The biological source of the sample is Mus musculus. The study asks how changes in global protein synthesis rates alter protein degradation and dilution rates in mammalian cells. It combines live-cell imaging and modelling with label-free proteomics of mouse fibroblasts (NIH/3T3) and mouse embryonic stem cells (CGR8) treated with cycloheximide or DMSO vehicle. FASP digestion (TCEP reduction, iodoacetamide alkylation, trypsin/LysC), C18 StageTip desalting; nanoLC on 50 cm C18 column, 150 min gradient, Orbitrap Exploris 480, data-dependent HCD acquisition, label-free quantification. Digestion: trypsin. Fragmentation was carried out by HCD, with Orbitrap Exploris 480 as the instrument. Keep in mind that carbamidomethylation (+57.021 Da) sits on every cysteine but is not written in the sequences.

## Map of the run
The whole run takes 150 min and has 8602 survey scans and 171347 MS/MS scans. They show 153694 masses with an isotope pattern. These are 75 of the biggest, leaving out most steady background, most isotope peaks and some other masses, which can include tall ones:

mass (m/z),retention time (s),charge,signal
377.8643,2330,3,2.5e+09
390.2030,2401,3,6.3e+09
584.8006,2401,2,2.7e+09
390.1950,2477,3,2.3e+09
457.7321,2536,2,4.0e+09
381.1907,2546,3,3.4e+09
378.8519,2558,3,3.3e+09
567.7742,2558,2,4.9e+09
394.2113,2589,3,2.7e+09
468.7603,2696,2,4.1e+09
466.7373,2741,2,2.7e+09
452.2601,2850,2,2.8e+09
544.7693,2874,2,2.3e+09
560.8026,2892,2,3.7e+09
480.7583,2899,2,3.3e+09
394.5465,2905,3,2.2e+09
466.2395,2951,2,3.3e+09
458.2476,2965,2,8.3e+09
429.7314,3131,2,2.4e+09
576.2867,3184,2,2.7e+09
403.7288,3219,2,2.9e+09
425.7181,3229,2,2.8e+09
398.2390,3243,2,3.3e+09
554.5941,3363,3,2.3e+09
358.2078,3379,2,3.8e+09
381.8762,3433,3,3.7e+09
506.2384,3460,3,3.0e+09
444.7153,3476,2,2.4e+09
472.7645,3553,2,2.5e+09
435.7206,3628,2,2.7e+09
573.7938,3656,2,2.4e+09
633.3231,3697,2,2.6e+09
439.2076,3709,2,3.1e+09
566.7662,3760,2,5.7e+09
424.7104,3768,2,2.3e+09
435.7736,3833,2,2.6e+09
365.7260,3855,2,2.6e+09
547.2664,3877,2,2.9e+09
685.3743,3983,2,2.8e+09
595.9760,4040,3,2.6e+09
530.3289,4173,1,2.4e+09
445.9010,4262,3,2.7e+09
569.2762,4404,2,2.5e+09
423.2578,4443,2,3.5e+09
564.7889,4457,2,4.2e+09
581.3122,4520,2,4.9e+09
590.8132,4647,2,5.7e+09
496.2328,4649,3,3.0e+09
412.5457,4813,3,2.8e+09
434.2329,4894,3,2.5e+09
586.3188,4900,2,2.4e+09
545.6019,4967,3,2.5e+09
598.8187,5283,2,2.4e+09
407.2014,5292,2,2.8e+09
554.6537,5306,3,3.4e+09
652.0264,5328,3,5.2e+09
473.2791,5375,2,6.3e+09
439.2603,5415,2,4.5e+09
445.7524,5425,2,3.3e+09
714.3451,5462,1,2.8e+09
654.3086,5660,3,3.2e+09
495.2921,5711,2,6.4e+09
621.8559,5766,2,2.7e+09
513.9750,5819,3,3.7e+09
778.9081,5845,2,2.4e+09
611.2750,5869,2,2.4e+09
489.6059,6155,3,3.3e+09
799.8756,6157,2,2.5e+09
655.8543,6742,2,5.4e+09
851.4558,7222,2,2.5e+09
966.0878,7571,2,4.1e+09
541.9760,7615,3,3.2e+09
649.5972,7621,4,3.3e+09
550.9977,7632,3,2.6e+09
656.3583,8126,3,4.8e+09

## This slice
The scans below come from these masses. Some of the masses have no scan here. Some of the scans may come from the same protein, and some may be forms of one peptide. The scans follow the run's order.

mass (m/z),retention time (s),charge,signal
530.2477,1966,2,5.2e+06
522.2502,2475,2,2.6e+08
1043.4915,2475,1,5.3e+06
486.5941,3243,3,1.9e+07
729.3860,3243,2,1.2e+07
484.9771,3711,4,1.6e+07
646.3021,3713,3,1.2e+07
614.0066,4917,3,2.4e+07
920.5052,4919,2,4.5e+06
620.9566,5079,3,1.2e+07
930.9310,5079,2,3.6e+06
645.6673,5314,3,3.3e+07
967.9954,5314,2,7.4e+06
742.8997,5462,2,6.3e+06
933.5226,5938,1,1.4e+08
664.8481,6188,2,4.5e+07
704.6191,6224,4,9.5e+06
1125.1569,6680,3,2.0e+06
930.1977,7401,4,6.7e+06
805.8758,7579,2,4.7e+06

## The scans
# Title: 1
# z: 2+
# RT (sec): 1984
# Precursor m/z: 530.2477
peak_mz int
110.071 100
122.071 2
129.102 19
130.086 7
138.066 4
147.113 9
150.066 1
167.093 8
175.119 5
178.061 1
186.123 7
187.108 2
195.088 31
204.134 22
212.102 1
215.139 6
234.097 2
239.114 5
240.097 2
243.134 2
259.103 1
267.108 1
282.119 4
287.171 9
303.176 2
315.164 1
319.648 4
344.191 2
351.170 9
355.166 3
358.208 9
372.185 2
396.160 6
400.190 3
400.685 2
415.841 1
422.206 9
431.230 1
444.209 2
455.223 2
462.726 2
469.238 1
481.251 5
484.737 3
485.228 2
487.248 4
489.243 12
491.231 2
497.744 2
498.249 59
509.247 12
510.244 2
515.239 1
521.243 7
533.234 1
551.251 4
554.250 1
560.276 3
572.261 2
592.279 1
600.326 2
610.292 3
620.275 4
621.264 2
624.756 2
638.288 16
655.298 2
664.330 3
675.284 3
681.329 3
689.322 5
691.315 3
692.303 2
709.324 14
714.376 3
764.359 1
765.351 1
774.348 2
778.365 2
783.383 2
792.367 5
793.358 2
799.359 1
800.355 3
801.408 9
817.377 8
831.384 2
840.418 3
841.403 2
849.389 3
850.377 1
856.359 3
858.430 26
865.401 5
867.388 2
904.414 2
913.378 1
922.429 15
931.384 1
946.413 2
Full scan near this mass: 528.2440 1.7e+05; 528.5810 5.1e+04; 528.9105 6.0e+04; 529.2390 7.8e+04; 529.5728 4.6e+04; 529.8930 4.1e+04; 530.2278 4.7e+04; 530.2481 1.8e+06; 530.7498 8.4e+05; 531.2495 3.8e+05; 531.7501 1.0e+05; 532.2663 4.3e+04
First choice: HGSNLEAM[Oxidation]GK (99%)
From: Acetyl-CoA acetyltransferase, cytosolic (Acat2, Q8CAY6)
Identified fragments:
- 110.071: Imm-H
- 129.102: y1-H2O+
- 130.086: y1-NH3+
- 147.113: y1+
- 167.093: a2+
- 186.123: y2-H2O+
- 187.108: y2-NH3+
- 195.088: b2+
- 204.134: y2+
- 215.139: LE-CO internal
- 243.134: LE internal
- 259.103: GSN internal
- 282.119: b3+
- 287.171: y3-CH4SO+
- 315.164: SNL internal
- 319.648: b6++
- 351.170: y3+
- 355.166: b7++
- 358.208: y4-CH4SO+
- 372.185: GSNL internal
- 396.160: b4+
- 422.206: y4+
- 444.209: SNLE internal
- 481.251: a5+
- 487.248: y5-CH4SO+
- 491.231: b5-H2O+
- 498.249: p-CH4SO++
- 509.247: b5+
- 521.243: p-H2O++
- 533.234: y5-H2O+
- 551.251: y5+
- 610.292: a6+
- 620.275: b6-H2O+
- 621.264: b6-NH3+
- 638.288: b6+
- 664.330: y6+
- 681.329: a7+
- 691.315: b7-H2O+
- 692.303: b7-NH3+
- 709.324: b7+
- 714.376: y7-CH4SO+
- 792.367: b8-CH4SO+
- 801.408: y8-CH4SO+
- 856.359: b8+
- 858.430: y9-CH4SO+
- 865.401: y8+
- 904.414: y9-H2O+
- 913.378: b9+
- 922.429: y9+

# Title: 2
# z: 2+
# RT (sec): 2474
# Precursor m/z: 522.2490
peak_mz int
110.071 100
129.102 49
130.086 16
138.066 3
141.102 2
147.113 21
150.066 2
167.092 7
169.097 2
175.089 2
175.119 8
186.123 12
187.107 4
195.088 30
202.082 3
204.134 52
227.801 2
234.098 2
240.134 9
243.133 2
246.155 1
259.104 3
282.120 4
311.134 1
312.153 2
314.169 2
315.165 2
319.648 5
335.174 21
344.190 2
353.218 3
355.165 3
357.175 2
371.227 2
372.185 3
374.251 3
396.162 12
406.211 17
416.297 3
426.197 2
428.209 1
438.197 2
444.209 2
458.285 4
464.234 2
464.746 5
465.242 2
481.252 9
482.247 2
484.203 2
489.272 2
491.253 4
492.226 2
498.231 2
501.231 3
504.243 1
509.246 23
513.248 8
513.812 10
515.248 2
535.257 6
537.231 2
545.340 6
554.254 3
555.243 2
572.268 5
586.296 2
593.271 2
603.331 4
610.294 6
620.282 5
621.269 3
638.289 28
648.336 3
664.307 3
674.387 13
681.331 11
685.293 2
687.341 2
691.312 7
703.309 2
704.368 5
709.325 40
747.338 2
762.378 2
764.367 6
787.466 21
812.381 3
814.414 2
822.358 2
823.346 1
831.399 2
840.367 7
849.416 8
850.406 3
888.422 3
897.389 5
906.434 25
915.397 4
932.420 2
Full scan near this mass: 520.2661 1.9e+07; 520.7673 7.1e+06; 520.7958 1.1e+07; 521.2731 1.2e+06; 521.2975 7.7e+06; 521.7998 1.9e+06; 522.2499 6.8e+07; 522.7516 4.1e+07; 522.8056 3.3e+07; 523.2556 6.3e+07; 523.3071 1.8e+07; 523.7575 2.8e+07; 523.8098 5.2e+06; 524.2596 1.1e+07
Against scan 1, this peptide measures about 16.00 Da lighter. Shared peaks include scan 1's b4+, b5+, b6+, b6++, b7+, b7++, y1+ and y2+. Shifted by that mass: scan 1's b8+ to 840.367, b9+ to 897.389, y3+ to 335.174, y4+ to 406.211, y5+ to 535.257.
First choice: HGSNLEAMGK (99%)
From: Acetyl-CoA acetyltransferase, cytosolic (Acat2, Q8CAY6)
Identified fragments:
- 110.071: Imm-H
- 129.102: y1-H2O+
- 130.086: y1-NH3+
- 147.113: y1+
- 167.092: a2+
- 186.123: y2-H2O+
- 187.107: y2-NH3+
- 195.088: b2+
- 202.082: SN internal
- 204.134: y2+
- 243.133: LE internal
- 259.104: GSN internal
- 282.120: b3+
- 311.134: b6-NH3++
- 314.169: LEA internal
- 315.165: SNL internal
- 319.648: b6++
- 335.174: y3+
- 355.165: b7++
- 357.175: NLE internal
- 372.185: GSNL internal
- 396.162: b4+
- 406.211: y4+
- 444.209: SNLE internal
- 481.252: a5+
- 509.246: b5+
- 513.248: p-H2O++
- 535.257: y5+
- 610.294: a6+
- 620.282: b6-H2O+
- 638.289: b6+
- 648.336: y6+
- 681.331: a7+
- 691.312: b7-H2O+
- 709.325: b7+
- 762.378: y7+
- 822.358: b8-H2O+
- 823.346: b8-NH3+
- 831.399: y8-H2O+
- 840.367: b8+
- 849.416: y8+
- 888.422: y9-H2O+
- 897.389: b9+
- 906.434: y9+

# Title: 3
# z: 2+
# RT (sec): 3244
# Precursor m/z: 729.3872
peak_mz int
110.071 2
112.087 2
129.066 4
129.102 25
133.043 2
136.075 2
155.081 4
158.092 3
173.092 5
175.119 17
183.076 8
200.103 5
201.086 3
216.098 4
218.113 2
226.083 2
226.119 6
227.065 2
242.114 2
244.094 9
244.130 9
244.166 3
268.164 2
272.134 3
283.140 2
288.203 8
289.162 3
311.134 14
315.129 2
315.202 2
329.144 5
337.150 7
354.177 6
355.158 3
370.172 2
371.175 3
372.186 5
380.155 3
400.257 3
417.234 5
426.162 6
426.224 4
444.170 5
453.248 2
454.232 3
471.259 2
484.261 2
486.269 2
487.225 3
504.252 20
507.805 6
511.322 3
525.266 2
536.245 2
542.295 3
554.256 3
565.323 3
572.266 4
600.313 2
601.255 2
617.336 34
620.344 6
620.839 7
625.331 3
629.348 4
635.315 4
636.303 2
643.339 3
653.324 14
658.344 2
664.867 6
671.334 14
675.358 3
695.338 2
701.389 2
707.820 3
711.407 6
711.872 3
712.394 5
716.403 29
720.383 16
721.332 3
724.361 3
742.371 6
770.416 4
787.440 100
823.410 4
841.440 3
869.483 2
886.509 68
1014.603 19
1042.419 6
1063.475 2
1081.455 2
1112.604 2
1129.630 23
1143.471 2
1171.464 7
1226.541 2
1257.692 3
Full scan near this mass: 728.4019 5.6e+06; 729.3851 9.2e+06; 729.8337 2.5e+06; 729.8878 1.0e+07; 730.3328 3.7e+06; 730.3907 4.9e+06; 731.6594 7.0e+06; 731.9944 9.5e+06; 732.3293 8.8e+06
First choice: EAQDKVAVLSQNR (99%)
From: Acetyl-CoA acetyltransferase, cytosolic (Acat2, Q8CAY6)
Identified fragments:
- 112.087: Imm-R-NH3
- 158.092: y1-NH3+
- 173.092: a2+
- 175.119: y1+
- 183.076: b2-H2O+
- 200.103: AQ internal
- 201.086: b2+
- 216.098: SQ internal
- 244.094: QD internal
- 244.130: DK internal
- 272.134: y2-NH3+
- 289.162: y2+
- 311.134: b3-H2O+
- 315.129: AQD internal
- 329.144: b3+
- 372.186: QDK internal
- 426.162: b4-H2O+
- 444.170: b4+
- 487.225: y4-NH3+
- 504.252: y4+
- 507.805: y9++
- 554.256: b5-H2O+
- 565.323: y10++
- 572.266: b5+
- 600.313: y5-NH3+
- 617.336: y5+
- 620.344: y11-H2O++
- 620.839: y11-NH3++
- 629.348: y11++
- 643.339: a6+
- 653.324: b6-H2O+
- 664.867: y12++
- 671.334: b6+
- 716.403: y6+
- 720.383: p-H2O++
- 724.361: b7-H2O+
- 742.371: b7+
- 770.416: y7-NH3+
- 787.440: y7+
- 841.440: b8+
- 869.483: y8-NH3+
- 886.509: y8+
- 1014.603: y9+
- 1112.604: y10-NH3+
- 1129.630: y10+
- 1257.692: y11+

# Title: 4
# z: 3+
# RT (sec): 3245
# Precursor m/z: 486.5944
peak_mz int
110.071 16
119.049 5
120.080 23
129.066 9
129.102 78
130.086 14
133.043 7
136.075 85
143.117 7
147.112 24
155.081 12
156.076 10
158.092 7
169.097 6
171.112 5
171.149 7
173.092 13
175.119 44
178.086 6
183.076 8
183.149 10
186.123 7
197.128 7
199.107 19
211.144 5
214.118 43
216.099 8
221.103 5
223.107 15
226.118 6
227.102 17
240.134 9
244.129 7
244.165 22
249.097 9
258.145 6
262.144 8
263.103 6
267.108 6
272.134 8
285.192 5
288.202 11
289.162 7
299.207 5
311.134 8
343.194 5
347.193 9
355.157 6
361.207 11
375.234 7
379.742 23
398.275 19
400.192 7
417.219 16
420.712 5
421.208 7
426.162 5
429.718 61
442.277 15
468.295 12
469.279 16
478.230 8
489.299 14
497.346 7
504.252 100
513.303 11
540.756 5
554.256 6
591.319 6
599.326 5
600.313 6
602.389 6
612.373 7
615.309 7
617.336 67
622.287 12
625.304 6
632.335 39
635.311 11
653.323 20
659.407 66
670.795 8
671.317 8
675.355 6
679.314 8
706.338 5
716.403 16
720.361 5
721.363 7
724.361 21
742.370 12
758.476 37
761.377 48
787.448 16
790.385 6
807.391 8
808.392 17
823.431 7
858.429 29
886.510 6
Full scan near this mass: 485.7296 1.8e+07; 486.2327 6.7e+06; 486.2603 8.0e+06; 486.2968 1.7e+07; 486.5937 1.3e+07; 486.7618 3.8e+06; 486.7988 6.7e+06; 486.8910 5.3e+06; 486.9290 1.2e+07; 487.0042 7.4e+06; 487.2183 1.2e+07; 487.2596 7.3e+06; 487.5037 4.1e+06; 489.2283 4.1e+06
Same neutral mass as scan 3, at another charge and at about the same time. Shared peaks include that scan's b7+, y1+, y2+, y4+, y5+, y6+, y7+ and y8+.
First choice: EAQDKVAVLSQNR (99%)
From: Acetyl-CoA acetyltransferase, cytosolic (Acat2, Q8CAY6)
Identified fragments:
- 158.092: y1-NH3+
- 173.092: a2+
- 175.119: y1+
- 183.076: b2-H2O+
- 272.134: y2-NH3+
- 289.162: y2+
- 299.207: KVA internal
- 311.134: b3-H2O+
- 398.275: KVAV internal
- 400.192: y3-NH3+
- 417.219: y3+
- 426.162: b4-H2O+
- 504.252: y4+
- 554.256: b5-H2O+
- 599.326: y5-H2O+
- 600.313: y5-NH3+
- 617.336: y5+
- 653.323: b6-H2O+
- 716.403: y6+
- 724.361: b7-H2O+
- 742.370: b7+
- 787.448: y7+
- 823.431: b8-H2O+
- 886.510: y8+
Apparently also in the isolation window: YSEIMAEK [z=2] - y1+ 147.112, y3+ 347.193, y4+ 478.230, y5+ 591.319, y6+ 720.361, y7+ 807.391

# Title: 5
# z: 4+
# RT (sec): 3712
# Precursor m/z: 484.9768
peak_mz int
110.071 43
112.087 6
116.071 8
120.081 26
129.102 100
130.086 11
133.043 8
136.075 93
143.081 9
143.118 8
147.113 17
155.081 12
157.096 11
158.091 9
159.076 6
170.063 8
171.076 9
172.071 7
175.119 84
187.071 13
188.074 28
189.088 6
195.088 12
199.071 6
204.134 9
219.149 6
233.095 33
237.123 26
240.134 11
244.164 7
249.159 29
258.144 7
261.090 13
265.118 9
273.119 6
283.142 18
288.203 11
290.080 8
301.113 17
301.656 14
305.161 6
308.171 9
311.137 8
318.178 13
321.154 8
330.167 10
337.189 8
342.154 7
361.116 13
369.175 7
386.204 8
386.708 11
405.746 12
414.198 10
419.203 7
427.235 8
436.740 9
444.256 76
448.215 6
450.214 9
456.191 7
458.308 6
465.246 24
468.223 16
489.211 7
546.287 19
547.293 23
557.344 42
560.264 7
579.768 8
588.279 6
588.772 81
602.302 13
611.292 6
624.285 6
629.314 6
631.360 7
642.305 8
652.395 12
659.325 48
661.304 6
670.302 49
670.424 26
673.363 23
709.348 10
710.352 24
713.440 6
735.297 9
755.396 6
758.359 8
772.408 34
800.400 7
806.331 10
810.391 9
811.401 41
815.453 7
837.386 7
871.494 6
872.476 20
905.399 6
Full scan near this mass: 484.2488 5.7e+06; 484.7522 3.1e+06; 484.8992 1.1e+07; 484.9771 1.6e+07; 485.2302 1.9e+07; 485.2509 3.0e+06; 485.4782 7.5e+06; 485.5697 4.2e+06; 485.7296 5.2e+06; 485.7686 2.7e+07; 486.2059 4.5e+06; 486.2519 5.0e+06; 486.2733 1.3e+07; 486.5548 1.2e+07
First choice: MESTEKCEAVIGHFNGK (99%)
From: RNA-binding motif, single-stranded-interacting protein 1 (Rbms1, Q91W59)
Identified fragments:
- 110.071: Imm-H
- 120.081: Imm-F
- 129.102: y1-H2O+
- 130.086: y1-NH3+
- 133.043: Imm-C(cam)
- 147.113: y1+
- 204.134: y2+
- 233.095: a2+
- 258.144: y7+++
- 261.090: b2+
- 301.656: y5++
- 308.171: IGH internal
- 318.178: y3+
- 330.167: y6++
- 342.154: GHF internal
- 361.116: CEA internal
- 386.708: y7++
- 448.215: y4-NH3+
- 465.246: y4+
- 489.211: KCEA internal
- 602.302: y5+
- 642.305: y6-NH3+
- 659.325: y6+
- 772.408: y7+

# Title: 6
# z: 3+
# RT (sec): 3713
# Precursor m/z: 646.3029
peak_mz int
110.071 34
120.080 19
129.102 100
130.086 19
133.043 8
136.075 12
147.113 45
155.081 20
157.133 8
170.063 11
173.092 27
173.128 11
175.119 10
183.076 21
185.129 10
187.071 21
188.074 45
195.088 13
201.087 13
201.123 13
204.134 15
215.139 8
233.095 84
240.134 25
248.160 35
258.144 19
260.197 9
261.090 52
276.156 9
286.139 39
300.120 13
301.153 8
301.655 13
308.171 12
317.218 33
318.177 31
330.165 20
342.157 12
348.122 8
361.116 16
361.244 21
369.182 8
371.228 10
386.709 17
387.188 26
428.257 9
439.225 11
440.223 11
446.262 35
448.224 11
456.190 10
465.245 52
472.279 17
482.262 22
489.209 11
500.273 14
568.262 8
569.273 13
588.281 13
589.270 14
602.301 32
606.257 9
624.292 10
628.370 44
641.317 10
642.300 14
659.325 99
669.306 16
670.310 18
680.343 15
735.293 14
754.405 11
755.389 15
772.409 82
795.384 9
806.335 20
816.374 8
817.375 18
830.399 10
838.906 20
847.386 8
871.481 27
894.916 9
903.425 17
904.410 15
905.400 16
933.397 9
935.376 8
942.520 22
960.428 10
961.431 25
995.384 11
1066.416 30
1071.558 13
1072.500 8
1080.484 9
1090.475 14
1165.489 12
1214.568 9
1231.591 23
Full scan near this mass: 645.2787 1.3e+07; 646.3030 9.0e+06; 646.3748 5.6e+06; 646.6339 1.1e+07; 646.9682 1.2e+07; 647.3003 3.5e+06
Same neutral mass as scan 5, in a different charge state and at about the same time. Recurring here: that scan's y3+, y4+, y5+, y5++, y6+, y6++, y7+ and y7++.
First choice: MESTEKCEAVIGHFNGK (99%)
From: RNA-binding motif, single-stranded-interacting protein 1 (Rbms1, Q91W59)
Identified fragments:
- 110.071: Imm-H
- 120.080: Imm-F
- 129.102: y1-H2O+
- 130.086: y1-NH3+
- 133.043: Imm-C(cam)
- 147.113: y1+
- 195.088: GH internal
- 204.134: y2+
- 233.095: a2+
- 240.134: EK-H2O internal
- 258.144: EK internal
- 261.090: b2+
- 301.153: y3-NH3+
- 301.655: y5++
- 308.171: IGH internal
- 318.177: y3+
- 330.165: y6++
- 342.157: GHF internal
- 348.122: b3+
- 361.116: CEA internal
- 386.709: y7++
- 465.245: y4+
- 489.209: KCEA internal
- 602.301: y5+
- 642.300: y6-NH3+
- 659.325: y6+
- 680.343: y12++
- 755.389: y7-NH3+
- 772.409: y7+
- 795.384: y14++
- 830.399: y15-NH3++
- 838.906: y15++
- 871.481: y8+
- 894.916: y16-NH3++
- 903.425: y16++
- 942.520: y9+
- 995.384: b8+
- 1066.416: b9+
- 1071.558: y10+
- 1165.489: b10+
- 1214.568: y11-NH3+
- 1231.591: y11+
Apparently also in the isolation window: EAEGSFTEYEK [z=2] - b2+ 201.087, y2+ 276.156, y4+ 568.262, y5+ 669.306, y6+ 816.374, y8+ 960.428

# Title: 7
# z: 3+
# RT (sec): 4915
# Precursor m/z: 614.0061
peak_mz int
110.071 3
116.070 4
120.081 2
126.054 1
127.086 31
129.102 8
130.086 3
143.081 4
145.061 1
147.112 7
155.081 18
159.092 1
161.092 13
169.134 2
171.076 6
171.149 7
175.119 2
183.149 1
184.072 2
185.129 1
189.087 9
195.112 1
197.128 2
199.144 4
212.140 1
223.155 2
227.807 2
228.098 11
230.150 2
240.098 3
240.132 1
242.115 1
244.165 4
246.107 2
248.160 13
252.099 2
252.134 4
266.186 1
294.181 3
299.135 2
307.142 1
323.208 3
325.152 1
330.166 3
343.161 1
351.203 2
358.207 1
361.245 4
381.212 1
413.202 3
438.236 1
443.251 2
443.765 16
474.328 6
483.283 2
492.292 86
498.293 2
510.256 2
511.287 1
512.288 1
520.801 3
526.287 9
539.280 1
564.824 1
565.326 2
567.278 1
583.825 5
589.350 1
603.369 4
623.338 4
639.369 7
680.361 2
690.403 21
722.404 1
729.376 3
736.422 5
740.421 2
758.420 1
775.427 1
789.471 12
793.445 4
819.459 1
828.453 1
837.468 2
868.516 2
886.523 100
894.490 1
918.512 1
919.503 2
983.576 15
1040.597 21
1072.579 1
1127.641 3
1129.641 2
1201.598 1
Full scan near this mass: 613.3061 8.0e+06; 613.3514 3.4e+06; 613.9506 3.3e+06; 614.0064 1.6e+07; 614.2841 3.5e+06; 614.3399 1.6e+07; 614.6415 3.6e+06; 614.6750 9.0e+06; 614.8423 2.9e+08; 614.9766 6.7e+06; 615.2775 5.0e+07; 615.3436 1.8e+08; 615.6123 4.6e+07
First choice: VVIAEKEAATVEELNPK (90%)
From: Nucleosome assembly protein 1-like 4 (Nap1l4, Q78ZA7)
Identified fragments:
- 129.102: y1-H2O+
- 130.086: y1-NH3+
- 147.112: y1+
- 171.149: a2+
- 199.144: b2+
- 244.165: y2+
- 358.207: y3+
- 729.376: y6+
- 894.490: b9-NH3+

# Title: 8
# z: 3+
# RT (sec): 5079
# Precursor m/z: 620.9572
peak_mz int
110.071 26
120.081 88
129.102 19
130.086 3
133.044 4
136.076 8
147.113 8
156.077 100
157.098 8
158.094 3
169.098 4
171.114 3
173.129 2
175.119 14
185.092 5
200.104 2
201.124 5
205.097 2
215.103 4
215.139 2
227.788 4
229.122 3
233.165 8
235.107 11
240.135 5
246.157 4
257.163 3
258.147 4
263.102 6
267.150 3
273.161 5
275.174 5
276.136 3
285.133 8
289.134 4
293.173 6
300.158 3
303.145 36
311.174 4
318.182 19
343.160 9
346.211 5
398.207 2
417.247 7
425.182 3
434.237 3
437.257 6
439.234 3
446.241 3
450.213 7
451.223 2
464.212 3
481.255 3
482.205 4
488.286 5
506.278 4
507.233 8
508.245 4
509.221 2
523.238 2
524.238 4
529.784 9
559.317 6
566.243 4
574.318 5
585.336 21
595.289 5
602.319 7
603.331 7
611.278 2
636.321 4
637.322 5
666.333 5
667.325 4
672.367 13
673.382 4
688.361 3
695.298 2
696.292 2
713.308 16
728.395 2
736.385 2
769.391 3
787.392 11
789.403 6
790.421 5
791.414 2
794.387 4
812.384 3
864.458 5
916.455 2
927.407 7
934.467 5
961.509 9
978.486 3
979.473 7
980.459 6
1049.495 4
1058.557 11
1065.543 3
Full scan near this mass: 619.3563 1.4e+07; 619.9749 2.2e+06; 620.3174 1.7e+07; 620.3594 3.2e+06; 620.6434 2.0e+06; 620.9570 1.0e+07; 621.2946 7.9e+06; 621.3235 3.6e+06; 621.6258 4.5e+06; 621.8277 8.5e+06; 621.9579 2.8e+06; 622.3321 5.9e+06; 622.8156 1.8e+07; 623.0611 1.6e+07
First choice: CKGYGFVDFDSPAAAQK (99%)
From: RNA-binding motif, single-stranded-interacting protein 1 (Rbms1, Q91W59) (or a close relative)
Identified fragments:
- 120.081: Imm-F
- 129.102: y1-H2O+
- 130.086: y1-NH3+
- 133.044: a1+
- 136.076: Imm-Y
- 147.113: y1+
- 240.135: PAA internal
- 257.163: y2-H2O+
- 258.147: y2-NH3+
- 275.174: y2+
- 289.134: b2+
- 293.173: y6++
- 311.174: PAAA internal
- 346.211: y3+
- 417.247: y4+
- 425.182: GYGF internal
- 439.234: PAAAQ internal
- 464.212: b8++
- 488.286: y5+
- 509.221: b4+
- 566.243: b5+
- 585.336: y6+
- 672.367: y7+
- 695.298: b6-H2O+
- 696.292: b6-NH3+
- 713.308: b6+
- 769.391: y8-H2O+
- 787.392: y8+
- 812.384: b7+
- 916.455: y9-H2O+
- 927.407: b8+
- 934.467: y9+
- 1049.495: y10+

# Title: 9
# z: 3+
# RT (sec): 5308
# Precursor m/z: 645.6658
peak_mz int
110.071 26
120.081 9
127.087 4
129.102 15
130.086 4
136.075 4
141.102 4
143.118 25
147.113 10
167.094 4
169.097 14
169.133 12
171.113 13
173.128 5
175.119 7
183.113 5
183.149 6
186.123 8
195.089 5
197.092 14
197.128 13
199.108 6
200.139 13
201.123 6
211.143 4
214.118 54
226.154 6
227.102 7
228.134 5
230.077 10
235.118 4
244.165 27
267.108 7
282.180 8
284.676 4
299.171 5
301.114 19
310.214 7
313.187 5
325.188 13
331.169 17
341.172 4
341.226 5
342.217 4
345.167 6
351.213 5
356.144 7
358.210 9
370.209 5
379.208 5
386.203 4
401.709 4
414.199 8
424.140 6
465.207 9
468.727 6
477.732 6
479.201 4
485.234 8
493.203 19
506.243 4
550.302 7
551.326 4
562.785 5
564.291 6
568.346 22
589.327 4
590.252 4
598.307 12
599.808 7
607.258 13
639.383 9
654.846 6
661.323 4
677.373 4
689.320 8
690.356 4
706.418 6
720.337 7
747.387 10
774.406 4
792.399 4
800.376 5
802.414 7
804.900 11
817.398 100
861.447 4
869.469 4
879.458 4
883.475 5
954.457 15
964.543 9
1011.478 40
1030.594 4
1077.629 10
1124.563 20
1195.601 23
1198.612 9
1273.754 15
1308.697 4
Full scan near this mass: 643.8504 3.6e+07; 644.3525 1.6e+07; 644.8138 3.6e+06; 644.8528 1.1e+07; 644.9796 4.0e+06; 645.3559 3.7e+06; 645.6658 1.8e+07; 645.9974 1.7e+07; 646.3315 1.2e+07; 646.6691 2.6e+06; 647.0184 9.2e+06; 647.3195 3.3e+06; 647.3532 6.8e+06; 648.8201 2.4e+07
First choice: VNIDGGAIALGHPLGASGCR (99%)
From: Acetyl-CoA acetyltransferase, cytosolic (Acat2, Q8CAY6)
Identified fragments:
- 110.071: Imm-H
- 143.118: LG-CO internal
- 167.094: GH-CO internal
- 171.113: LG internal
- 175.119: y1+
- 183.149: PL-CO internal
- 186.123: a2+
- 195.089: GH internal
- 197.092: b2-NH3+
- 200.139: NI-CO internal
- 211.143: PL internal
- 214.118: b2+
- 228.134: NI internal
- 230.077: DGG internal
- 235.118: HP internal
- 267.108: y5-NH3++
- 299.171: GGAI internal
- 301.114: DGGA internal
- 313.187: GAIA internal
- 379.208: ALGH internal
- 468.727: y9-H2O++
- 477.732: y9++
- 479.201: y4+
- 506.243: y10++
- 562.785: y11++
- 598.307: y12++
- 607.258: y6+
- 654.846: y13++
- 747.387: y16++
- 800.376: y8-NH3+
- 804.900: y17++
- 817.398: y8+
- 861.447: y18++
- 954.457: y9+
- 1011.478: y10+
- 1124.563: y11+
- 1195.601: y12+
- 1198.612: b13-NH3+

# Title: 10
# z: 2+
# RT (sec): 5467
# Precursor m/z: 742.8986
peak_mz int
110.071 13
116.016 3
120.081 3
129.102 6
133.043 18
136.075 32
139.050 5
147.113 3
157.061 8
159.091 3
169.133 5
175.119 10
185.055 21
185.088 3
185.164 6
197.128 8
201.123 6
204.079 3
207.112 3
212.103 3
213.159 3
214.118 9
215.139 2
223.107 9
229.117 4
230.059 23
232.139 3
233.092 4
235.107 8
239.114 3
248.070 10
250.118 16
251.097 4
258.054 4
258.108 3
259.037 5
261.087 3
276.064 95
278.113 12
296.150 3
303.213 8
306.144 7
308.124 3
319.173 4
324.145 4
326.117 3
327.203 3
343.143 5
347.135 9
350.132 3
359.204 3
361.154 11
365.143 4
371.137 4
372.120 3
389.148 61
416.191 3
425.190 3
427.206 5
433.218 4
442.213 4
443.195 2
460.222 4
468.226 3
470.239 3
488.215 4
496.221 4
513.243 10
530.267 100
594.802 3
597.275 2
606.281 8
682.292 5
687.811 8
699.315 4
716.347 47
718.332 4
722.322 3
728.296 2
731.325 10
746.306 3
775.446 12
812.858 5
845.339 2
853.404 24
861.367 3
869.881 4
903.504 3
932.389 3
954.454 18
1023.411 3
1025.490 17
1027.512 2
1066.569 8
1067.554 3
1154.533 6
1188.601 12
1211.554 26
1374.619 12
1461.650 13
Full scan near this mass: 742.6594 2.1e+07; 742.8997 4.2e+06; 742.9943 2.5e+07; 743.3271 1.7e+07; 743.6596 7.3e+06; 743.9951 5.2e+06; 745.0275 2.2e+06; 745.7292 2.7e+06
First choice: YAALYQPLFDKR (90%)
From: Nucleosome assembly protein 1-like 4 (Nap1l4, Q78ZA7)
Identified fragments:
- 120.081: Imm-F
- 136.075: Imm-Y
- 175.119: y1+
- 207.112: a2+
- 235.107: b2+
- 303.213: y2+
- 306.144: b3+
- 775.446: y6+
- 903.504: y7+
- 1066.569: y8+
- 1067.554: b9+
Apparently also in the isolation window: CDLVNYSYGEATHWPNSGR [z=3] - y2+ 232.139, b2+ 276.064, y3+ 319.173, b3+ 389.148, y4+ 433.218, b4+ 488.215, y5+ 530.267, y6+ 716.347, y7+ 853.404, y8+ 954.454, y9+ 1025.490, y10+ 1154.533, y11+ 1211.554, y12+ 1374.619, y13+ 1461.650

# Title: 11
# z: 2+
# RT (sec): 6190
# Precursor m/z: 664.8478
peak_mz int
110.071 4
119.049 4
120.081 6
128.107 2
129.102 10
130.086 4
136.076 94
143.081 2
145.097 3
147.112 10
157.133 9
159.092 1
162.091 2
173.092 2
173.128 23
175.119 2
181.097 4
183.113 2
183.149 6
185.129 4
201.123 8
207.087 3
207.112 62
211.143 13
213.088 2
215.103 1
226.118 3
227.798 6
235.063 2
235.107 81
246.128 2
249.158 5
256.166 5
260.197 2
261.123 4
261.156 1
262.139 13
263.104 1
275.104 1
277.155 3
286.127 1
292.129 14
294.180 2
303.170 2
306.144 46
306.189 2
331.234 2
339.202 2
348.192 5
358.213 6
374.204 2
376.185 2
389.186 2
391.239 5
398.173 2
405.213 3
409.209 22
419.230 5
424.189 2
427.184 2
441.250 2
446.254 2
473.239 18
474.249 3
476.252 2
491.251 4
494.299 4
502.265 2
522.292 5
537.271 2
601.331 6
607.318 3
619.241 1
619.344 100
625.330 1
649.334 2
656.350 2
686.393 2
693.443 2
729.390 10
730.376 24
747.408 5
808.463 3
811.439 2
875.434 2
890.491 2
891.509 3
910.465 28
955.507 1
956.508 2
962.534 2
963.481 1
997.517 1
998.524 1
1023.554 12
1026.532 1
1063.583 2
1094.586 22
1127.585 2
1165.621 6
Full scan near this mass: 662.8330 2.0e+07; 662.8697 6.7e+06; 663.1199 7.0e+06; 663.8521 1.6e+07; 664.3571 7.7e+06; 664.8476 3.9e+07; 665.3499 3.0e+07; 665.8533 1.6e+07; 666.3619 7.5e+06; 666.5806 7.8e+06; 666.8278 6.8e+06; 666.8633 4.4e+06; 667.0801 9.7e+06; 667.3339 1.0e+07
Relative to scan 10, the neutral mass is about 156.10 Da lighter. Shared peaks include that scan's b2+ and b3+. Shifted by that mass: scan 10's y2+ to 147.112 (y1+ here), y6+ to 619.344 (y5+ here), y7+ to 747.408 (y6+ here), y8+ to 910.465 (y7+ here).
First choice: YAALYQPLFDK (99%)
From: Nucleosome assembly protein 1-like 4 (Nap1l4, Q78ZA7)
Identified fragments:
- 120.081: Imm-F
- 129.102: y1-H2O+
- 130.086: y1-NH3+
- 136.076: Imm-Y
- 143.081: AA internal
- 147.112: y1+
- 157.133: AL-CO internal
- 183.149: PL-CO internal
- 185.129: AL internal
- 207.112: a2+
- 211.143: PL internal
- 226.118: QP internal
- 235.107: b2+
- 249.158: LY-CO internal
- 256.166: AAL internal
- 262.139: y2+
- 263.104: FD internal
- 277.155: LY internal
- 292.129: YQ internal
- 306.144: b3+
- 339.202: QPL internal
- 348.192: ALY internal
- 358.213: PLF internal
- 374.204: y6++
- 376.185: LFD internal
- 405.213: LYQ internal
- 409.209: y3+
- 419.230: b4+
- 473.239: PLFD internal
- 476.252: ALYQ internal
- 502.265: LYQP internal
- 522.292: y4+
- 601.331: y5-H2O+
- 619.344: y5+
- 729.390: y6-H2O+
- 730.376: y6-NH3+
- 747.408: y6+
- 910.465: y7+
- 1023.554: y8+
- 1094.586: y9+
- 1165.621: y10+

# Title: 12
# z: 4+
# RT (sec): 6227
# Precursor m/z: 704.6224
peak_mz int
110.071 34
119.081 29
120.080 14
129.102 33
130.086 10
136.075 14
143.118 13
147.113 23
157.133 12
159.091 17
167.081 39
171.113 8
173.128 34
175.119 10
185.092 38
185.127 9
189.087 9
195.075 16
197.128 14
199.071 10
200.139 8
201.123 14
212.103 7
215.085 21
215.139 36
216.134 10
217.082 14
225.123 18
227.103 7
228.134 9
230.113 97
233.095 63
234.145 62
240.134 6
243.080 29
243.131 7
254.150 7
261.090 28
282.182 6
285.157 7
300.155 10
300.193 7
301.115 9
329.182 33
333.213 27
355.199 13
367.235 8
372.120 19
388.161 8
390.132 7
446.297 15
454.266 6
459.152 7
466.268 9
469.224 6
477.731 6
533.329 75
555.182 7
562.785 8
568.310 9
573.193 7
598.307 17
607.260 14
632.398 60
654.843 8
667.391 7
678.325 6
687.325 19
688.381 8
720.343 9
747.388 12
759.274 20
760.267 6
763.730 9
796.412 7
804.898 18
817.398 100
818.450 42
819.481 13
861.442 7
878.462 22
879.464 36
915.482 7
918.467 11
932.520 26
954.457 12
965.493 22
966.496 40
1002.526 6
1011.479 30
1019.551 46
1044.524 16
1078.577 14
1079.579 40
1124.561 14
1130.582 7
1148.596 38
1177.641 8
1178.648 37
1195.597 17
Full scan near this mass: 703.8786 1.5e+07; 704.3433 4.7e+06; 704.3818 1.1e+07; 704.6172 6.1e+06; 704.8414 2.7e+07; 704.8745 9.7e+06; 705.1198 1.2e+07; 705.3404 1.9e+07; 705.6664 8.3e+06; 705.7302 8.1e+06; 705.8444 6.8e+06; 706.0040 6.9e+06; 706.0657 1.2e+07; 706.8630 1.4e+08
Against scan 9, this peptide measures about 880.48 Da heavier. Recurring here: that scan's y11+, y11++, y12+, y12++, y13++, y16++, y17++ and y18++.
First choice: ELGLNPEKVNIDGGAIALGHPLGASGCR (90%)
From: Acetyl-CoA acetyltransferase, cytosolic (Acat2, Q8CAY6)
Identified fragments:
- 110.071: Imm-H
- 175.119: y1+
- 215.139: a2+
- 225.123: b2-H2O+
- 243.131: b2+
- 285.157: GLN internal
- 300.155: b3+
- 301.115: DGGA internal
- 355.199: PEK internal
- 454.266: PEKV internal
- 469.224: y9-NH3++
- 477.731: y9++
- 562.785: y11++
- 568.310: PEKVN internal
- 598.307: y12++
- 607.260: y6+
- 654.843: y13++
- 720.343: y7+
- 747.388: y16++
- 763.730: y23+++
- 804.898: y17++
- 817.398: y8+
- 861.442: y18++
- 918.467: y19++
- 954.457: y9+
- 1011.479: y10+
- 1124.561: y11+
- 1195.597: y12+
Apparently also in the isolation window: TQVLSPDSLFTAK [z=2] - y1+ 147.113, b2+ 230.113, b3+ 329.182, y4+ 466.268, y8+ 878.462, y9+ 965.493, y10+ 1078.577, y11+ 1177.641

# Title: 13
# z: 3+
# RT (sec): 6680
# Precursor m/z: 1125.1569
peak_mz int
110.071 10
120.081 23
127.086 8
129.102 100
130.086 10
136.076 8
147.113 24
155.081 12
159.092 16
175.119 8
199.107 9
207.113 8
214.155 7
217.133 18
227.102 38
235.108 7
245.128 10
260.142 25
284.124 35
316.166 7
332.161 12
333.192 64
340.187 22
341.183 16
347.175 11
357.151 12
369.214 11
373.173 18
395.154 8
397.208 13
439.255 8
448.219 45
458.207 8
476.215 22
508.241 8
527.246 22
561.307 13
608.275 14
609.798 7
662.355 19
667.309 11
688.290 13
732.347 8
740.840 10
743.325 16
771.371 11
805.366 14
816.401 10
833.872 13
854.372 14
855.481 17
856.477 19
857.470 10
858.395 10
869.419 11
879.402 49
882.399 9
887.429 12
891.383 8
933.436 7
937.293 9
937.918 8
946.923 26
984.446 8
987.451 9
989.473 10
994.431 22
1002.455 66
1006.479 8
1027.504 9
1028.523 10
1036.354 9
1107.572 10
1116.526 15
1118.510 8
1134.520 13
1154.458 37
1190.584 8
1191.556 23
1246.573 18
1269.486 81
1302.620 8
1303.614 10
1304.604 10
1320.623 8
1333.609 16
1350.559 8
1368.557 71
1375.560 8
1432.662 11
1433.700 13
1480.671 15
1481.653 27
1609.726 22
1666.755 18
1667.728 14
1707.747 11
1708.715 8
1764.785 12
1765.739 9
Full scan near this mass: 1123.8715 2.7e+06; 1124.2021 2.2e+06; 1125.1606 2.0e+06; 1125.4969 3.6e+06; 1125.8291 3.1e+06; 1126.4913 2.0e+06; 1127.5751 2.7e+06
First choice: MKSEPDKADPFSFEGPEIVDCDGCTIDWK (99%)
From: Nucleosome assembly protein 1-like 4 (Nap1l4, Q78ZA7)
Identified fragments:
- 120.081: Imm-F
- 127.086: GP-CO internal
- 129.102: y1-H2O+
- 130.086: y1-NH3+
- 147.113: y1+
- 155.081: GP internal
- 159.092: Imm-W
- 199.107: EP-CO internal
- 207.113: FS-CO internal
- 217.133: PF-CO internal
- 227.102: EP internal
- 235.108: FS internal
- 245.128: PF internal
- 260.142: b2+
- 284.124: ADP internal
- 316.166: y2-NH3+
- 332.161: PFS internal
- 333.192: y2+
- 340.187: PEI internal
- 341.183: PDK internal
- 347.175: b3+
- 397.208: GPEI internal
- 439.255: PEIV internal
- 448.219: y3+
- 458.207: b4-H2O+
- 476.215: b4+
- 527.246: PDKAD internal
- 561.307: y4+
- 608.275: PFSFE internal
- 662.355: y5+
- 667.309: b12++
- 688.290: b6+
- 740.840: b13++
- 805.366: b14++
- 816.401: b7+
- 833.872: b15++
- 854.372: y14++
- 869.419: b8-H2O+
- 879.402: y7+
- 882.399: b16++
- 887.429: b8+
- 937.918: b17-H2O++
- 946.923: b17++
- 984.446: b9-H2O+
- 994.431: y8+
- 1002.455: b9+
- 1154.458: y9+
- 1246.573: b11+
- 1269.486: y10+
- 1333.609: b12+
- 1350.559: y11-H2O+
- 1368.557: y11+
- 1480.671: b13+
- 1481.653: y12+
- 1609.726: b14+
- 1666.755: b15+
- 1707.747: y14+

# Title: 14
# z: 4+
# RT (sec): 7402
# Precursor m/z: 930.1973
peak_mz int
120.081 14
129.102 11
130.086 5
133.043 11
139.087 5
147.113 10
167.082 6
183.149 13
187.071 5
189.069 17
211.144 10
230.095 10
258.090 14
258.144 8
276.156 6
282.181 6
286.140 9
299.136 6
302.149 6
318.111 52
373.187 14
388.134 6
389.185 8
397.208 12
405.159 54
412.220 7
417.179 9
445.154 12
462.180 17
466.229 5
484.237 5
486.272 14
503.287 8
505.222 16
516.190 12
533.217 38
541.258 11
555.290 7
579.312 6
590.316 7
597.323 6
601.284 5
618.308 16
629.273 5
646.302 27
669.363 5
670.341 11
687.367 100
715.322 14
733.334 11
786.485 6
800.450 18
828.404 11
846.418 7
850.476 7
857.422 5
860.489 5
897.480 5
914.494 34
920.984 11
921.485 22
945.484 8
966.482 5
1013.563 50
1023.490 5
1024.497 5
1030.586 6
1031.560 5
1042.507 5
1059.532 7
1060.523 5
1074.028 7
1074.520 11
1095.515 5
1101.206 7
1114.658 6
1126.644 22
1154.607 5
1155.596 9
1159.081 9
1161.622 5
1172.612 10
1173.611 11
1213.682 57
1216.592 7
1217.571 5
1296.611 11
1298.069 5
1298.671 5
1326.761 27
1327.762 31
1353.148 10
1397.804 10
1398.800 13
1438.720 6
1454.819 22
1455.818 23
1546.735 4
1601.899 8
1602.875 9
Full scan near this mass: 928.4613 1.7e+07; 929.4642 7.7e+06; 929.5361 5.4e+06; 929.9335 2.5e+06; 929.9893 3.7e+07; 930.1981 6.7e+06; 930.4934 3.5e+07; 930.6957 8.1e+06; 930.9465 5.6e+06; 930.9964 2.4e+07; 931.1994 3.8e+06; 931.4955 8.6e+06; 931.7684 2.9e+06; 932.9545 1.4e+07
First choice: MGEVPLADSILCDGLTDAFHNYHMGITAENVAKK (90%)
From: Acetyl-CoA acetyltransferase, cytosolic (Acat2, Q8CAY6)
Identified fragments:
- 120.081: Imm-F
- 129.102: y1-H2O+
- 130.086: y1-NH3+
- 133.043: Imm-C(cam)
- 147.113: y1+
- 189.069: b2+
- 318.111: b3+
- 389.185: a4+
- 417.179: b4+
- 860.489: y8+
- 1013.563: y10-NH3+
- 1023.490: y18++
- 1030.586: y10+
- 1074.028: y19++
- 1101.206: y30+++
- 1159.081: y21++
- 1161.622: y11+
- 1216.592: y22++
- 1296.611: y23++
- 1298.671: y12+
- 1353.148: y24++
Apparently also in the isolation window: CPFGALSIVNLPSNLEK [z=2] - b2+ 258.090, y2+ 276.156, b3+ 405.159, b4+ 462.180, b5+ 533.217, y5+ 590.316, b6+ 646.302, y6+ 687.367, b7+ 733.334, y7+ 800.450, b8+ 846.418, y8+ 914.494, b9+ 945.484, b10+ 1059.532, y10+ 1126.644, b11+ 1172.612, y11+ 1213.682, y12+ 1326.761, y13+ 1397.804, y14+ 1454.819

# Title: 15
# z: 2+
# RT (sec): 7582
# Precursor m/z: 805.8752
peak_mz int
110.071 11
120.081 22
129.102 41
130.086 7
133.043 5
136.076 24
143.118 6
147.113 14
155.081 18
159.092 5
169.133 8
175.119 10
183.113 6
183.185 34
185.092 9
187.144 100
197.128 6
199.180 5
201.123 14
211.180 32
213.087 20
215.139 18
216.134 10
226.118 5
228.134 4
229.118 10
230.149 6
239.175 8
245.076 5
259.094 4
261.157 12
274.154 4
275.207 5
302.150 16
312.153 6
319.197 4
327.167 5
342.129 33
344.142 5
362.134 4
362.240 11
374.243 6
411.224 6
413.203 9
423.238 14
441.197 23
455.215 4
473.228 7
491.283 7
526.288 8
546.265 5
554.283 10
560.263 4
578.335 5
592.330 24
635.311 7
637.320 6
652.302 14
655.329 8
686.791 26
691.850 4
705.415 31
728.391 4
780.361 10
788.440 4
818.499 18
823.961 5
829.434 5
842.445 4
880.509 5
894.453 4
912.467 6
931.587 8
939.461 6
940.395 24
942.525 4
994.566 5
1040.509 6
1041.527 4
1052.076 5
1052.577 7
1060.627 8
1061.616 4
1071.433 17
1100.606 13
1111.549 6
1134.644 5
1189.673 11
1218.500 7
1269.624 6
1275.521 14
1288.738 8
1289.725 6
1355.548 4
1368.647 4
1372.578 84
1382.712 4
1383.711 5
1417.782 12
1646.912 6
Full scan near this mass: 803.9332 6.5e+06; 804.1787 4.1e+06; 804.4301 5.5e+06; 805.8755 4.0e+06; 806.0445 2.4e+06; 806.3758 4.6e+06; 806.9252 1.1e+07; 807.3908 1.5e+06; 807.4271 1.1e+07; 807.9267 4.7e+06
First choice: unknown
A peptide near this m/z would explain some peaks: TLPDEVLTKEVEELILTESKK [z=3] - y1+ 147.113, b2+ 215.139, y2+ 275.207, y3+ 362.240, y4+ 491.283, y5+ 592.330, b6+ 655.329, y6+ 705.415, y7+ 818.499, y8+ 931.587, y9+ 1060.627, y10+ 1189.673, y11+ 1288.738, y12+ 1417.782, y14+ 1646.912

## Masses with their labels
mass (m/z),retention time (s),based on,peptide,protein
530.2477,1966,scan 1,HGSNLEAM[Oxidation]GK,Acat2
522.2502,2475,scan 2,HGSNLEAMGK,Acat2
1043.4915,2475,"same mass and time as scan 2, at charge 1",HGSNLEAMGK,Acat2
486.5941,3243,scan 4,EAQDKVAVLSQNR,Acat2
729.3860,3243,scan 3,EAQDKVAVLSQNR,Acat2
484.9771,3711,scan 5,MESTEKCEAVIGHFNGK,Rbms1
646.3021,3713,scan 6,MESTEKCEAVIGHFNGK,Rbms1
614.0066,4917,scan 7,VVIAEKEAATVEELNPK,Nap1l4
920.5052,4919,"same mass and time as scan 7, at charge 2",VVIAEKEAATVEELNPK,Nap1l4
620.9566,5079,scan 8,CKGYGFVDFDSPAAAQK,Rbms1 (or a close relative)
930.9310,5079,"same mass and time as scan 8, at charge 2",CKGYGFVDFDSPAAAQK,Rbms1 (or a close relative)
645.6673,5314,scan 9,VNIDGGAIALGHPLGASGCR,Acat2
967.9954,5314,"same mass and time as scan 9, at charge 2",VNIDGGAIALGHPLGASGCR,Acat2
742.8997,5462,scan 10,YAALYQPLFDKR,Nap1l4
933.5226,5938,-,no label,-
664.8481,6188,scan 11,YAALYQPLFDK,Nap1l4
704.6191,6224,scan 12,ELGLNPEKVNIDGGAIALGHPLGASGCR,Acat2
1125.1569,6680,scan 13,MKSEPDKADPFSFEGPEIVDCDGCTIDWK,Nap1l4
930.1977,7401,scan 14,MGEVPLADSILCDGLTDAFHNYHMGITAENVAKK,Acat2
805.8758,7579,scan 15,no label,-

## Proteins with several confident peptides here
- Scans 1, 2, 3, 4, 9, 12 and 14: 5 peptides of Acetyl-CoA acetyltransferase, cytosolic (Acat2, Q8CAY6). These scans cover residues 137-170, 176-188, 224-233 and 334-361 of its 397 residues.
- Scans 5, 6 and 8: 2 peptides of RNA-binding motif, single-stranded-interacting protein 1 (Rbms1, Q91W59). These scans cover residues 102-118 and 188-204 of its 403 residues. 1 of the peptides could also come from a close relative.
- Scans 7, 10, 11 and 13: 4 peptides of Nucleosome assembly protein 1-like 4 (Nap1l4, Q78ZA7). These scans cover residues 95-106, 141-157 and 227-255 of its 375 residues.